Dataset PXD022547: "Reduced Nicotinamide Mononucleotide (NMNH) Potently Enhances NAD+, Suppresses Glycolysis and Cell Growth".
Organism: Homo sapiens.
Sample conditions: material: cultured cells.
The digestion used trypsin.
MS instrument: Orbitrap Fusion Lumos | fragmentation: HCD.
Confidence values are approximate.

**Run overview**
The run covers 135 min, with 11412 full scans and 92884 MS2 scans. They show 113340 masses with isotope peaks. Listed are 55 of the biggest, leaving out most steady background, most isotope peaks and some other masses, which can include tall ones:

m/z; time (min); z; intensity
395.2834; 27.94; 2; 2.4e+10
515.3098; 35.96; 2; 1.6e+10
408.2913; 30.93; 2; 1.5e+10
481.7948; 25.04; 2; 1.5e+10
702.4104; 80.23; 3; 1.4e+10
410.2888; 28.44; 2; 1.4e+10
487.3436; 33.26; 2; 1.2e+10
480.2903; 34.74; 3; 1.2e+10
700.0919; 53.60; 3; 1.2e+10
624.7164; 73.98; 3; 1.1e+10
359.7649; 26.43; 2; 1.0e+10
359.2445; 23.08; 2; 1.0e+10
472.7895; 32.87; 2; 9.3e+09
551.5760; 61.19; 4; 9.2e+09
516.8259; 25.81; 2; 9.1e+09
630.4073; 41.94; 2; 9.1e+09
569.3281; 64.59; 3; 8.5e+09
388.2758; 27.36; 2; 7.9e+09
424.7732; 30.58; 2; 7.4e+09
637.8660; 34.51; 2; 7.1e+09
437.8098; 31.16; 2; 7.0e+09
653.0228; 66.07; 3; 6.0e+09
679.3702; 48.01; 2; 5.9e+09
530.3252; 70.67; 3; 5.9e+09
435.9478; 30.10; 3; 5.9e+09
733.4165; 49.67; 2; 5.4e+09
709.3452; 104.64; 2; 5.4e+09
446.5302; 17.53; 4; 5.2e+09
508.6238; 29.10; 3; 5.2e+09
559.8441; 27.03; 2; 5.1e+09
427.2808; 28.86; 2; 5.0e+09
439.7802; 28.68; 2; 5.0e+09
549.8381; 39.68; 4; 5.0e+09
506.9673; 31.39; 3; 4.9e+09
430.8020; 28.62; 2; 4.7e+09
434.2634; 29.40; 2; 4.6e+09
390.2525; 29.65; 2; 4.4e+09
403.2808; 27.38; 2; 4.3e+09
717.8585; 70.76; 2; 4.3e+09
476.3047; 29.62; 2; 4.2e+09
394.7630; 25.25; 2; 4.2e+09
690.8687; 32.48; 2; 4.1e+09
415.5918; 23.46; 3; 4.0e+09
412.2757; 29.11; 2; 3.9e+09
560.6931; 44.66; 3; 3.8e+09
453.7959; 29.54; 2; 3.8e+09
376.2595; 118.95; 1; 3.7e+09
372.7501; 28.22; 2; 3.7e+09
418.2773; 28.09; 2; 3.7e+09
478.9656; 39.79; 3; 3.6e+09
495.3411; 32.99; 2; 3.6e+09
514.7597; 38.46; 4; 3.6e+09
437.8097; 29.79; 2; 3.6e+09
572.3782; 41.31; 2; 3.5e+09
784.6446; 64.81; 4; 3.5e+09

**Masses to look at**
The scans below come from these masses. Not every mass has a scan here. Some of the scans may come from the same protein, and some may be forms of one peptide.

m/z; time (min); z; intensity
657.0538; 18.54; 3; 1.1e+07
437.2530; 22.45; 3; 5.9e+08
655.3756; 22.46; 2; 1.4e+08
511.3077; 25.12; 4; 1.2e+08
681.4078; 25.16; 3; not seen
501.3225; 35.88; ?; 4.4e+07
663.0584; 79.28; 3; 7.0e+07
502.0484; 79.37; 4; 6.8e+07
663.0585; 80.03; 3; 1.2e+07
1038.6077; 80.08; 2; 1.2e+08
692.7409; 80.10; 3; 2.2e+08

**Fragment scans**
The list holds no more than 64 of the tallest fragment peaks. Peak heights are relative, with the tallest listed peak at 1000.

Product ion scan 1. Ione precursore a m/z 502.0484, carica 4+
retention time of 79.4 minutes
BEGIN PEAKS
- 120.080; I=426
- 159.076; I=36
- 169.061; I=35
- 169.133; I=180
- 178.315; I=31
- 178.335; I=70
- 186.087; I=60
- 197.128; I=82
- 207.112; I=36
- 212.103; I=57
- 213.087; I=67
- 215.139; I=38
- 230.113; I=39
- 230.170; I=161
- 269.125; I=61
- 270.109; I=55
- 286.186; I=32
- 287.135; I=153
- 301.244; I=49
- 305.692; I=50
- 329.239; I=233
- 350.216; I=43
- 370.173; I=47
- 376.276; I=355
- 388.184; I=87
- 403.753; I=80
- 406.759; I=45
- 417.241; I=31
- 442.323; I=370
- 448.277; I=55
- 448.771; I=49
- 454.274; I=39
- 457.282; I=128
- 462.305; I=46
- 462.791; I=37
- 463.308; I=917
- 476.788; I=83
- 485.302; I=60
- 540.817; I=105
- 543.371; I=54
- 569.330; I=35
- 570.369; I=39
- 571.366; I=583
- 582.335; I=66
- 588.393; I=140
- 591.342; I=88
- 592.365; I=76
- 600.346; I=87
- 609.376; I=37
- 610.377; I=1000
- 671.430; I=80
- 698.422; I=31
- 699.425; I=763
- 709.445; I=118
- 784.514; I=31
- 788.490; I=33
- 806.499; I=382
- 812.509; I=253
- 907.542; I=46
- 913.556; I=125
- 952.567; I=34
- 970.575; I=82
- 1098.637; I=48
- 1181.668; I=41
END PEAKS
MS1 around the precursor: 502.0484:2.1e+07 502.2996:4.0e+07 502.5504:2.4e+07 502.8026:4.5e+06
Annotated peaks: 376.28 [y1] | 463.31 [y2] | 610.38 [y3] | 305.69 [y3(2+)] | 709.45 [y4] | 806.50 [y5] | 403.75 [y5(2+)] | 907.54 [y6] | 454.27 [y6(2+)] | 329.24 [b1] | 442.32 [b2] | 571.37 [b3] | 699.43 [b4] | 812.51 [b5] | 913.56 [b6] | 970.58 [b7] | 1098.64 [b8] | 592.37 [y3-H2O] | 788.49 [y5-H2O] | 952.57 [b7-H2O] | 1181.67 [b9-H2O] | 301.24 [a1] | 543.37 [a3] | 671.43 [a4] | 784.51 [a5] | 159.08 [int TG] | 169.13 [int PV-CO] | 186.09 [int GQ] | 197.13 [int PV] | 212.10 [int QT-H2O] | 215.14 [int LT] | 230.11 [int QT] | 269.13 [int TGQ-H2O] | 287.14 [int TGQ] | 388.18 [int TGQT] | 120.08 [F immonium] | 230.17 [intact tag]
Possible sequences: {"(tmt)-VLEQLTGQTPVFSK(tmt)": 0.99}

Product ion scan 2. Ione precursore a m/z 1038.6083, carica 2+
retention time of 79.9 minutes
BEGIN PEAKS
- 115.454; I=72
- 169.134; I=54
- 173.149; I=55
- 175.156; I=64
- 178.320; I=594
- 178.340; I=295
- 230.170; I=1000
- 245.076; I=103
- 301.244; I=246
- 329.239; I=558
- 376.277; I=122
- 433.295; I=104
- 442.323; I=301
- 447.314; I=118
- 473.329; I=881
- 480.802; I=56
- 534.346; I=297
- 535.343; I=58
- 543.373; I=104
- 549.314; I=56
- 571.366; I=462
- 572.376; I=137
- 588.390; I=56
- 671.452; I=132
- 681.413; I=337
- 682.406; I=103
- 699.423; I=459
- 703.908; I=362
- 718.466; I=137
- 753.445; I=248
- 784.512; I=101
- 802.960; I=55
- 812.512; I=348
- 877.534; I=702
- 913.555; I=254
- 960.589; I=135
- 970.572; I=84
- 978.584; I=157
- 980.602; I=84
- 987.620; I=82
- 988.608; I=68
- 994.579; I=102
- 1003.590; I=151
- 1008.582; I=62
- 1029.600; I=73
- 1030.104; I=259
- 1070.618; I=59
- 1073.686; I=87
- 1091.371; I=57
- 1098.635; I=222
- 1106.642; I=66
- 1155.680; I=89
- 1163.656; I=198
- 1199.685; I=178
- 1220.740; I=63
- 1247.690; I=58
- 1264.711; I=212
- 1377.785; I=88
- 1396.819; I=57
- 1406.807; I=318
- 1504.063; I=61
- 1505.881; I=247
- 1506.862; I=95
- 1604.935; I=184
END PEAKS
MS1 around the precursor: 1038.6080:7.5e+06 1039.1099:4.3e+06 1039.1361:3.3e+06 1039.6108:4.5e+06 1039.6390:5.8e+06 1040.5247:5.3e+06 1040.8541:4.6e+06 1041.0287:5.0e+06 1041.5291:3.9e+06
Compared with scan 1, the neutral mass is about 71.04 Da heavier. Recurring here: scan 1's b1, b2, b3, b4, b5, b6, b7 and b8. Shifted by that mass: scan 1's y1 to 447.31 (y2 here), y2 to 534.35 (y3 here), y3 to 681.41 (y4 here), y5 to 877.53 (y6 here), y6 to 978.58 (y7 here).
Annotated peaks: 447.31 [y2] | 534.35 [y3] | 681.41 [y4] | 877.53 [y6] | 978.58 [y7] | 1106.64 [y8] | 1163.66 [y9] | 1264.71 [y10] | 1377.79 [y11] | 329.24 [b1] | 442.32 [b2] | 571.37 [b3] | 699.42 [b4] | 812.51 [b5] | 913.56 [b6] | 970.57 [b7] | 1098.64 [b8] | 1199.69 [b9] | 1247.69 [y10-NH3] | 301.24 [a1] | 543.37 [a3] | 784.51 [a5] | 1029.60 [precursor-H2O(2+)] | 1030.10 [precursor-NH3(2+)] | 230.17 [intact tag]
Possible sequences: {"(tmt)-VLEQLTGQTPVFSK(tmt)A": 0.99}

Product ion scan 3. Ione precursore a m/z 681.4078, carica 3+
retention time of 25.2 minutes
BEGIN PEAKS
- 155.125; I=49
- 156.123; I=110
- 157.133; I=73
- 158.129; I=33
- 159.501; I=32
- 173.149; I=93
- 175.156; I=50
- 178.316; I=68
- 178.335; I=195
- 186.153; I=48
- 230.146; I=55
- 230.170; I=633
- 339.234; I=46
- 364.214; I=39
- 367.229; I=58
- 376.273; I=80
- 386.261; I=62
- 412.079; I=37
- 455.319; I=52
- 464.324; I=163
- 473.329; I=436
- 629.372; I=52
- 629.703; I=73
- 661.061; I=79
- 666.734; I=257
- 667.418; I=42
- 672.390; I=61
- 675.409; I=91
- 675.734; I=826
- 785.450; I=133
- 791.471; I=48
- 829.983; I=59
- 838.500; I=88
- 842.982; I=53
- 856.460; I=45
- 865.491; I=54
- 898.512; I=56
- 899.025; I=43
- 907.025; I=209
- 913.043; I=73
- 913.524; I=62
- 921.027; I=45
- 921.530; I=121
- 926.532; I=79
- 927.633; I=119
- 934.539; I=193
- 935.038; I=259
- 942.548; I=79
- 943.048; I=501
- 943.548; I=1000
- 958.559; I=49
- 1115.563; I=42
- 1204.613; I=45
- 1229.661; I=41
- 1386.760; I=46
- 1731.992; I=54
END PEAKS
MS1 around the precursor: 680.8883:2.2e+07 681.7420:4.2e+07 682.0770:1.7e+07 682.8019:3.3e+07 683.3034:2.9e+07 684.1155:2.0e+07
Annotated peaks: 376.27 [y1] | 473.33 [y2] | 927.63 [y4] | 464.32 [y4(2+)] | 838.50 [y11(2+)] | 367.23 [b1] | 364.21 [b4(2+)] | 856.46 [b5] | 1115.56 [b8] | 785.45 [b10(2+)] | 455.32 [y2-H2O] | 829.98 [y11-NH3(2+)] | 339.23 [a1] | 675.41 [precursor-H2O(3+)] | 675.73 [precursor-NH3(3+)] | 230.17 [intact tag]
Possible sequences: {"(tmt)-HGFREGTTPK(tmt)PK(tmt)": 0.99}

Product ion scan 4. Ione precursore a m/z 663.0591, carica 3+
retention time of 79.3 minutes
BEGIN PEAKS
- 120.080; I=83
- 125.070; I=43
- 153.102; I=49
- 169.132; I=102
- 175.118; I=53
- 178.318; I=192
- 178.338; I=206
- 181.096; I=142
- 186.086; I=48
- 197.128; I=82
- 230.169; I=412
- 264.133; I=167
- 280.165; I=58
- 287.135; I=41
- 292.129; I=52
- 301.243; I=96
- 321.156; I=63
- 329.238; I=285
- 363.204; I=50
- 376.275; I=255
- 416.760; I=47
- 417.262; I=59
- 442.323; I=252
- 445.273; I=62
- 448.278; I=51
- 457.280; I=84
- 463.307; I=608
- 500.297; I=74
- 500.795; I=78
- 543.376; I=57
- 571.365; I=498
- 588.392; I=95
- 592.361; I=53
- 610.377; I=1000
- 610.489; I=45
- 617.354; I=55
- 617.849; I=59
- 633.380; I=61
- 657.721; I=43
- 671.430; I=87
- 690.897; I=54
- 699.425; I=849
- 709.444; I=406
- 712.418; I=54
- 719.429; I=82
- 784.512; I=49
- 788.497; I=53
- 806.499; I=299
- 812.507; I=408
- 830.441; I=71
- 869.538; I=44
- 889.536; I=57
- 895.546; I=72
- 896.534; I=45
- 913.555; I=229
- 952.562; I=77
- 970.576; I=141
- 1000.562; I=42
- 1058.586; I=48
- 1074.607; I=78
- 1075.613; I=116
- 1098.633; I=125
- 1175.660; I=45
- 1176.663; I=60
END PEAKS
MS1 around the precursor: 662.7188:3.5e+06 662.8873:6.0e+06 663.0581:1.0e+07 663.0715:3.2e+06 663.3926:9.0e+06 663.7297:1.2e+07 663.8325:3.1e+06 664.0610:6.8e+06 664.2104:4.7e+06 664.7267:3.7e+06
Relative to scan 1, the neutral mass is about 18.01 Da lighter. The peaks in common include scan 1's b6, b7, b8, y1, y2, y3, y4 and y5. Shifted by that mass, divided by the ion's charge: scan 1's y6 to 889.54, y6(2+) to 445.27.
Annotated peaks: 376.28 [y1] | 463.31 [y2] | 610.38 [y3] | 709.44 [y4] | 806.50 [y5] | 889.54 [y6] | 445.27 [y6(2+)] | 1074.61 [y8] | 1175.66 [y9] | 329.24 [b1] | 442.32 [b2] | 571.37 [b3] | 699.43 [b4] | 812.51 [b5] | 913.56 [b6] | 970.58 [b7] | 1098.63 [b8] | 592.36 [y3-H2O] | 1000.56 [y7-NH3] | 500.30 [y7-H2O(2+)] | 895.55 [b6-H2O] | 896.53 [b6-NH3] | 952.56 [b7-H2O] | 301.24 [a1] | 543.38 [a3] | 671.43 [a4] | 784.51 [a5] | 153.10 [int T(-h2o)P-CO] | 169.13 [int PV-CO] | 181.10 [int T(-h2o)P] | 186.09 [int GQ] | 197.13 [int PV] | 280.17 [int T(-h2o)PV] | 287.14 [int TGQ] | 120.08 [F immonium] | 230.17 [intact tag] | 500.80 [y7-H2O(2+) M+1] | 1176.66 [y9 M+1]
Possible sequences: {"(tmt)-VLEQLTGQT(-h2o)PVFSK(tmt)": 0.90}

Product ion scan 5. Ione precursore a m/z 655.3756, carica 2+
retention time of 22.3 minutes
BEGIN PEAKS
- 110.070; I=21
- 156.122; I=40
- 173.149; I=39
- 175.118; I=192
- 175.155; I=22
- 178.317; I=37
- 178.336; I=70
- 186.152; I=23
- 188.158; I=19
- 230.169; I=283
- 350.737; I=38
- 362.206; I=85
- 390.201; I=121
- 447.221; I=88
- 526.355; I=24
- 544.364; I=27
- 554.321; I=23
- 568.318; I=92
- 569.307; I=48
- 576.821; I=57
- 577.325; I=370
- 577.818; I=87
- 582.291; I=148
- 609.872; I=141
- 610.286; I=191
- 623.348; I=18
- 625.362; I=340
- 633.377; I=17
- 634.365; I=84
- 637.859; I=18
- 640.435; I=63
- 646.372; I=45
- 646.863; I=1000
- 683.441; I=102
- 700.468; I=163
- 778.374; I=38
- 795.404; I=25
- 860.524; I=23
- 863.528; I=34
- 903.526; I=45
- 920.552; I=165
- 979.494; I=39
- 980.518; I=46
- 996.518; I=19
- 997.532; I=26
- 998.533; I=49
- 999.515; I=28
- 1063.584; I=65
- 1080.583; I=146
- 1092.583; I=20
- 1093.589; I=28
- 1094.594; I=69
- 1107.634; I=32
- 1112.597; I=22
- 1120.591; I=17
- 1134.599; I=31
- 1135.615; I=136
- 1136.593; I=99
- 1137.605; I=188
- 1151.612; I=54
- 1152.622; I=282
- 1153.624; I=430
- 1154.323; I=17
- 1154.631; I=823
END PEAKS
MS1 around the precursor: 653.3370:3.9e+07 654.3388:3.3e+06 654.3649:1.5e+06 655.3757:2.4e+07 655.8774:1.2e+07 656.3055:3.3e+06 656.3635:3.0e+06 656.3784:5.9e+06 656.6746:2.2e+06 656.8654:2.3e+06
Annotated peaks: 175.12 [y1] | 700.47 [y4] | 350.74 [y4(2+)] | 863.53 [y5] | 920.55 [y6] | 390.20 [b1] | 447.22 [b2] | 610.29 [b3] | 778.37 [b5] | 568.32 [b6(2+)] | 683.44 [y4-NH3] | 903.53 [y6-NH3] | 362.21 [a1] | 582.29 [a3] | 646.37 [precursor-H2O(2+)] | 646.86 [precursor-NH3(2+)] | 526.36 [int PAK(tmt)] | 230.17 [intact tag]
Possible sequences: {"(tmt)-C(cam)GYPAK(tmt)R": 0.99}

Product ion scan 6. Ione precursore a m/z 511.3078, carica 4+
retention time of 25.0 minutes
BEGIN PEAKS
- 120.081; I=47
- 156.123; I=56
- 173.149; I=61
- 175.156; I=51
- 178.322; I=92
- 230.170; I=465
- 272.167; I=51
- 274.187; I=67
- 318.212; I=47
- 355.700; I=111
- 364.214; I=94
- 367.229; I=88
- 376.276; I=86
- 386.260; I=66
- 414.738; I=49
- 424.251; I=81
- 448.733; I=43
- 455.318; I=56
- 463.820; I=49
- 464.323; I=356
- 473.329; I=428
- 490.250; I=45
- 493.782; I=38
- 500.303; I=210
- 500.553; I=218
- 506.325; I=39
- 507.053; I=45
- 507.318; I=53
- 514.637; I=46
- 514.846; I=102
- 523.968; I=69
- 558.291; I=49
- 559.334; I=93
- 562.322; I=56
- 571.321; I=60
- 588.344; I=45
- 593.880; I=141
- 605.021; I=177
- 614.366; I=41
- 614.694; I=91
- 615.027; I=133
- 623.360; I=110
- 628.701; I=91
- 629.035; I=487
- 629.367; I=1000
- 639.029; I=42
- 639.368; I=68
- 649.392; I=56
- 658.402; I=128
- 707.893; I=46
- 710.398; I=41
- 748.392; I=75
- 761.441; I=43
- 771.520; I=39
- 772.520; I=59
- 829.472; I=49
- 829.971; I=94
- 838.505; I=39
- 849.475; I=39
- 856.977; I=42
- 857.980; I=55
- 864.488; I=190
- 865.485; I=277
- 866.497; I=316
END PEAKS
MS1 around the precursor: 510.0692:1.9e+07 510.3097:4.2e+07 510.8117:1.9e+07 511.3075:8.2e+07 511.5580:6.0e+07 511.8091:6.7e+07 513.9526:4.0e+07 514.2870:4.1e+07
The same neutral mass as scan 3, in a different charge state and at about the same time. The peaks in common include that scan's b1, b4(2+), y1, y2, y4(2+) and y11(2+).
Annotated peaks: 376.28 [y1] | 473.33 [y2] | 464.32 [y4(2+)] | 514.85 [y5(2+)] | 593.88 [y7(2+)] | 658.40 [y8(2+)] | 838.51 [y11(2+)] | 559.33 [y11(3+)] | 367.23 [b1] | 424.25 [b2] | 571.32 [b3] | 364.21 [b4(2+)] | 558.29 [b8(2+)] | 523.97 [b10(3+)] | 455.32 [y2-H2O] | 649.39 [y8-H2O(2+)] | 710.40 [b4-NH3] | 355.70 [b4-NH3(2+)] | 448.73 [b6-NH3(2+)] | 507.05 [precursor-NH3(4+)] | 120.08 [F immonium] | 230.17 [intact tag]
Possible sequences: {"(tmt)-HGFREGTTPK(tmt)PK(tmt)": 0.99}

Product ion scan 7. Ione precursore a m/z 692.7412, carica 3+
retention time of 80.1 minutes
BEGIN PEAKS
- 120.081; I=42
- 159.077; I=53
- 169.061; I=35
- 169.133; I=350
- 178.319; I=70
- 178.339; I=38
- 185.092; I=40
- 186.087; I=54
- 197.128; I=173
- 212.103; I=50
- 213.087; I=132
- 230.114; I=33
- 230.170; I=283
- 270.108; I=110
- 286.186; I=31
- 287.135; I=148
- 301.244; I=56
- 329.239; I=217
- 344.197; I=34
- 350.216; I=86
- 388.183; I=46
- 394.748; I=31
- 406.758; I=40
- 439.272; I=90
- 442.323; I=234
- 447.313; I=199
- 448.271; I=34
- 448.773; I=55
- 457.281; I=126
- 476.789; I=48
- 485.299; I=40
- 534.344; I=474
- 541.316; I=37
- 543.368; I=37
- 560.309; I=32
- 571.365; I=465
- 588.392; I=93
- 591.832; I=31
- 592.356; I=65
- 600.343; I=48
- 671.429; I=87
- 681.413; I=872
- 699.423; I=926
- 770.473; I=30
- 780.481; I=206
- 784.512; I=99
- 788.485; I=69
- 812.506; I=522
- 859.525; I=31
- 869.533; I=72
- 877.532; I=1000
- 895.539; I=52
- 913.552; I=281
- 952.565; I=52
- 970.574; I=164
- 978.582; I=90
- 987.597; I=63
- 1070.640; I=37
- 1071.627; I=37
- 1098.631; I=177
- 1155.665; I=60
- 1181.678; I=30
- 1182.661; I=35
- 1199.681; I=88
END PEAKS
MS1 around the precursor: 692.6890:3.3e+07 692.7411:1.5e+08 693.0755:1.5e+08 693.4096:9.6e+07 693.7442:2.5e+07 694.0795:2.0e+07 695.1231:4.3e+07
The same neutral mass as scan 2, at another charge and at about the same time. The peaks in common include that scan's b7, b8, b9, y2, y3, y4, y6 and y7.
Annotated peaks: 447.31 [y2] | 534.34 [y3] | 681.41 [y4] | 780.48 [y5] | 877.53 [y6] | 439.27 [y6(2+)] | 978.58 [y7] | 329.24 [b1] | 442.32 [b2] | 571.37 [b3] | 699.42 [b4] | 812.51 [b5] | 913.55 [b6] | 970.57 [b7] | 1098.63 [b8] | 1199.68 [b9] | 859.53 [y6-H2O] | 895.54 [b6-H2O] | 952.57 [b7-H2O] | 1181.68 [b9-H2O] | 1182.66 [b9-NH3] | 301.24 [a1] | 543.37 [a3] | 671.43 [a4] | 784.51 [a5] | 1070.64 [a8] | 159.08 [int TG] | 169.13 [int PV-CO] | 186.09 [int GQ] | 197.13 [int PV] | 212.10 [int QT-H2O] | 230.11 [int QT] | 287.14 [int TGQ] | 344.20 [int PVF] | 388.18 [int TGQT] | 788.49 [int PVFSK(tmt)] | 120.08 [F immonium] | 230.17 [intact tag]
Possible sequences: {"(tmt)-VLEQLTGQTPVFSK(tmt)A": 0.99}

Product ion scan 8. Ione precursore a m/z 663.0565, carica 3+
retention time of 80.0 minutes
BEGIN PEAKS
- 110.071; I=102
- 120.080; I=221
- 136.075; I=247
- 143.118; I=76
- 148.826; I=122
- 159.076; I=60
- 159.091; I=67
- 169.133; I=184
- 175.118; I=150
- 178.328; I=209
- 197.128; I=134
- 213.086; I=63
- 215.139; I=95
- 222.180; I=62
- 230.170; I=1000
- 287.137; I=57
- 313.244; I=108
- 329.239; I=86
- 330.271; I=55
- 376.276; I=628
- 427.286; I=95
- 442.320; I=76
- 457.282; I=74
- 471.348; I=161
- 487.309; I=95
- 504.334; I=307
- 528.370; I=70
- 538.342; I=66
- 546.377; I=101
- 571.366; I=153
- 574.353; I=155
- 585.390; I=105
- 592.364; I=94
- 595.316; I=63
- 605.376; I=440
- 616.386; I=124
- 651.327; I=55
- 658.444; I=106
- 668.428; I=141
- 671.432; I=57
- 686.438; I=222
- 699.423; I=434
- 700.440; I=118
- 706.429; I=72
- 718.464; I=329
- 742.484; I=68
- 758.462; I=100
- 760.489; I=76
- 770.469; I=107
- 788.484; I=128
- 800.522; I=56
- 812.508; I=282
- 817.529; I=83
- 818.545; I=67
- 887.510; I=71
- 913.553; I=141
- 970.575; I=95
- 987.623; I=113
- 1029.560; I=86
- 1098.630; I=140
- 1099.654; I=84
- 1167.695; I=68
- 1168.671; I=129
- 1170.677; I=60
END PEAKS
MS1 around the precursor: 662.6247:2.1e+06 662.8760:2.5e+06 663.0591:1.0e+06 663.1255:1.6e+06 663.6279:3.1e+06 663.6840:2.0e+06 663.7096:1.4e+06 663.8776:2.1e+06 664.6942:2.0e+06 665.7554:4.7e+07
Same precursor as scan 4. A modification may sit on another residue here, which would move the fragments between the two sites. Recurring here: that scan's b2, b3, b4, b5, b6, b7, b8 and y1.
Annotated peaks: 376.28 [y1] | 592.36 [y3] | 788.48 [y5] | 329.24 [b1] | 442.32 [b2] | 571.37 [b3] | 699.42 [b4] | 812.51 [b5] | 913.55 [b6] | 970.58 [b7] | 1098.63 [b8] | 427.29 [y2-H2O] | 574.35 [y3-H2O] | 770.47 [y5-H2O] | 671.43 [a4] | 287.14 [int TGQ] | 120.08 [F immonium] | 230.17 [intact tag]
Possible sequences: {"(tmt)-VLEQLTGQTPVFS(-h2o)K(tmt)": 0.90}

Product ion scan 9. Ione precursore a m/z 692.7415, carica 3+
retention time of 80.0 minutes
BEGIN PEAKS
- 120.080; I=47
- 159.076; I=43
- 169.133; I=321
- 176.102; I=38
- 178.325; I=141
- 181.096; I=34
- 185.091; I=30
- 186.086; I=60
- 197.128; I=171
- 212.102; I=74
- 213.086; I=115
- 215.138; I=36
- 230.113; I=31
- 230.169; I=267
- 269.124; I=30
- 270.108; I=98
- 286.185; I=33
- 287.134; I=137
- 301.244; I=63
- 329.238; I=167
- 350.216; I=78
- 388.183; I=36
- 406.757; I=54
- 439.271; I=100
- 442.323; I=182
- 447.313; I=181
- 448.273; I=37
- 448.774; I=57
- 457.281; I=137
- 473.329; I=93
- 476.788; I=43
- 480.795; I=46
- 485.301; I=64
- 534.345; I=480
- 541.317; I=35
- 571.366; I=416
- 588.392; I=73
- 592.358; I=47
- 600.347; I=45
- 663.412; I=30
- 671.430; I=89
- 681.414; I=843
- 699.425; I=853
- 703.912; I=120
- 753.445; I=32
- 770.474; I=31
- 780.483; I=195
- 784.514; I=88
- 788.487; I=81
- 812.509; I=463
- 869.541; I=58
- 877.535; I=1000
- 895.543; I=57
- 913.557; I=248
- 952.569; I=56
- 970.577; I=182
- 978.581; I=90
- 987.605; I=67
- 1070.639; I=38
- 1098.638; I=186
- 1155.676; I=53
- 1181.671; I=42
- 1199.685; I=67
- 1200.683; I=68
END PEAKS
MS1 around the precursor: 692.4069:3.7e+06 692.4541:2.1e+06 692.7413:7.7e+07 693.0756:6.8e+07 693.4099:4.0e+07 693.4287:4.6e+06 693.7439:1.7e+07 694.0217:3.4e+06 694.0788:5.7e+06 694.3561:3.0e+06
The same neutral mass as scan 2, in a different charge state and at about the same time. Shared peaks include scan 2's b7, b8, b9, y2, y3, y4, y6 and y7.
Annotated peaks: 447.31 [y2] | 534.35 [y3] | 681.41 [y4] | 780.48 [y5] | 877.54 [y6] | 439.27 [y6(2+)] | 978.58 [y7] | 329.24 [b1] | 442.32 [b2] | 571.37 [b3] | 699.43 [b4] | 812.51 [b5] | 913.56 [b6] | 970.58 [b7] | 1098.64 [b8] | 1199.69 [b9] | 480.80 [y7-H2O(2+)] | 895.54 [b6-H2O] | 952.57 [b7-H2O] | 1181.67 [b9-H2O] | 301.24 [a1] | 671.43 [a4] | 784.51 [a5] | 1070.64 [a8] | 159.08 [int TG] | 169.13 [int PV-CO] | 186.09 [int GQ] | 197.13 [int PV] | 212.10 [int QT-H2O] | 215.14 [int LT] | 230.11 [int QT] | 269.12 [int TGQ-H2O] | 287.13 [int TGQ] | 388.18 [int TGQT] | 788.49 [int PVFSK(tmt)] | 120.08 [F immonium] | 230.17 [intact tag] | 1200.68 [b9 M+1]
Possible sequences: {"(tmt)-VLEQLTGQTPVFSK(tmt)A": 0.99}

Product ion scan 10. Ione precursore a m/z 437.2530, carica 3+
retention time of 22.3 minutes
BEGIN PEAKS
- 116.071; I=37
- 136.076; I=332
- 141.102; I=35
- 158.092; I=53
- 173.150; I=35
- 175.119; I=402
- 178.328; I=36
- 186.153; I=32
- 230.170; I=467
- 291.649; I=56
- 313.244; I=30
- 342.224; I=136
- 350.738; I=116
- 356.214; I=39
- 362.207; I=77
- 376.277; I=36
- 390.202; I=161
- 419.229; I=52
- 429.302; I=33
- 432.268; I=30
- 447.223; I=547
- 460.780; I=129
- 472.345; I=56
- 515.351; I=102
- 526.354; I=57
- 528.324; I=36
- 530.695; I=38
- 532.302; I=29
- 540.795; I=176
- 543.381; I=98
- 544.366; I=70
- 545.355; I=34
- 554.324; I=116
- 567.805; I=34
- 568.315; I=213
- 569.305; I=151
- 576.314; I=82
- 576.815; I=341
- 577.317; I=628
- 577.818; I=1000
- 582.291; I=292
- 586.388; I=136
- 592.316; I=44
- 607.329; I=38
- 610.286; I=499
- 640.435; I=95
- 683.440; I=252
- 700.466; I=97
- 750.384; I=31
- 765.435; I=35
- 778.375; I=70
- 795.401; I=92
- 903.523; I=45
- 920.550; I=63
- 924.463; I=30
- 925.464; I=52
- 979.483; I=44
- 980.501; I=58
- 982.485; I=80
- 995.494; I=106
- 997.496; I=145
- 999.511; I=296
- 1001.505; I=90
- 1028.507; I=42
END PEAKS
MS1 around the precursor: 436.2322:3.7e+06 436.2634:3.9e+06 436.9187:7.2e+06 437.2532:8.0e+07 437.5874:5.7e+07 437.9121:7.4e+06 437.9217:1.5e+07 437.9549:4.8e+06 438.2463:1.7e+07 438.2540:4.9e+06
The same neutral mass as scan 5, at another charge and at about the same time. The peaks in common include that scan's b2, b3, b5, b6(2+), y1, y4, y4(2+) and y6.
Annotated peaks: 175.12 [y1] | 700.47 [y4] | 350.74 [y4(2+)] | 432.27 [y5(2+)] | 920.55 [y6] | 460.78 [y6(2+)] | 390.20 [b1] | 447.22 [b2] | 610.29 [b3] | 778.38 [b5] | 568.32 [b6(2+)] | 158.09 [y1-NH3] | 515.35 [y2-NH3] | 586.39 [y3-NH3] | 683.44 [y4-NH3] | 342.22 [y4-NH3(2+)] | 903.52 [y6-NH3] | 362.21 [a1] | 419.23 [a2] | 582.29 [a3] | 750.38 [a5] | 429.30 [int AK(tmt)] | 526.35 [int PAK(tmt)] | 136.08 [Y immonium] | 230.17 [intact tag]
Possible sequences: {"(tmt)-C(cam)GYPAK(tmt)R": 0.99}

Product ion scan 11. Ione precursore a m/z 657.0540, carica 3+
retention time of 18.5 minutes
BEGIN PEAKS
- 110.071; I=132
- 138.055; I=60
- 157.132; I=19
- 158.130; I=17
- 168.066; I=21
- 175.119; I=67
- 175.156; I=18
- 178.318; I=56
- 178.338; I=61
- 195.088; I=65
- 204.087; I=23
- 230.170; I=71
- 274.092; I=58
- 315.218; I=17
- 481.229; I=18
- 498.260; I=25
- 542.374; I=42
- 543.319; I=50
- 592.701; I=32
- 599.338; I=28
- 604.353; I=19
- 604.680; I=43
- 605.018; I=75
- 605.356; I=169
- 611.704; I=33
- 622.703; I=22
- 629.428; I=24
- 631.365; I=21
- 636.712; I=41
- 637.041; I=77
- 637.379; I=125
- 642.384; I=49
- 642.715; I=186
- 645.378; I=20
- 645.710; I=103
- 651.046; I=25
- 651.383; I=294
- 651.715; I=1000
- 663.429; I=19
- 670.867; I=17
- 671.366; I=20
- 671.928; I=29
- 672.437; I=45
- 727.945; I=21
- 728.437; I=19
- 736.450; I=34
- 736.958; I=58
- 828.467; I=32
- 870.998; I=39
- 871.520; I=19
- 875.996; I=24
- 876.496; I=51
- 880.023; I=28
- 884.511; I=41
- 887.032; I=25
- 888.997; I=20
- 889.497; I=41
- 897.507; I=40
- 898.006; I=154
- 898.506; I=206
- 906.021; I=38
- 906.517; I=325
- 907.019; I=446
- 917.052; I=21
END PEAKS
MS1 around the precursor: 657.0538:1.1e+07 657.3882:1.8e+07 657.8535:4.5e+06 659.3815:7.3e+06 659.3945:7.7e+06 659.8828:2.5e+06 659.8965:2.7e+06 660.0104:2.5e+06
Annotated peaks: 175.12 [y1] | 629.43 [y3] | 315.22 [y3(2+)] | 542.37 [y5(2+)] | 671.93 [y8(2+)] | 736.45 [y9(2+)] | 195.09 [b2] | 498.26 [b4] | 670.87 [b10(2+)] | 663.43 [y8-NH3(2+)] | 727.95 [y9-NH3(2+)] | 481.23 [b4-NH3] | 889.50 [b12-NH3(2+)] | 651.05 [precursor-H2O(3+)] | 651.38 [precursor-NH3(3+)] | 110.07 [H immonium] | 230.17 [intact tag] | 671.37 [b10(2+) M+1] | 736.96 [y9(2+) M+1]
Possible sequences: {"HGFREGTTPK(tmt)PK(tmt)R": 0.70}

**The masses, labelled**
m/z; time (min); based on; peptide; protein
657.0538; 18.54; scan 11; HGFREGTTPK(tmt)PK(tmt)R (uncertain); RPL37, if the peptide is right
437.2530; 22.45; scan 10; (tmt)-C(cam)GYPAK(tmt)R; RPL37
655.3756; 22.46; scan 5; (tmt)-C(cam)GYPAK(tmt)R; RPL37
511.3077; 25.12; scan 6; (tmt)-HGFREGTTPK(tmt)PK(tmt); RPL37
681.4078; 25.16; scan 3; (tmt)-HGFREGTTPK(tmt)PK(tmt); RPL37
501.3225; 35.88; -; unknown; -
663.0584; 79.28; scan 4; (tmt)-VLEQLTGQT(-h2o)PVFSK(tmt); RPL11
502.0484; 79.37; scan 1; (tmt)-VLEQLTGQTPVFSK(tmt); RPL11
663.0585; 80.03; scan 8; (tmt)-VLEQLTGQTPVFS(-h2o)K(tmt); RPL11
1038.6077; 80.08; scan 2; (tmt)-VLEQLTGQTPVFSK(tmt)A; RPL11
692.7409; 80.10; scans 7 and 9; (tmt)-VLEQLTGQTPVFSK(tmt)A; RPL11

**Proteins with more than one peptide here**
- Scans 1, 2, 4, 7, 8 and 9: 2 peptides of Large ribosomal subunit protein uL5 (RPL11, P62913). These scans cover residues 39-53 of its 178 residues.
- Scans 3, 5, 6 and 10: 2 peptides of Large ribosomal subunit protein eL37 (RPL37, P61927). These scans cover residues 37-43 and 76-87 of its 97 residues. Scan 11 may belong here too.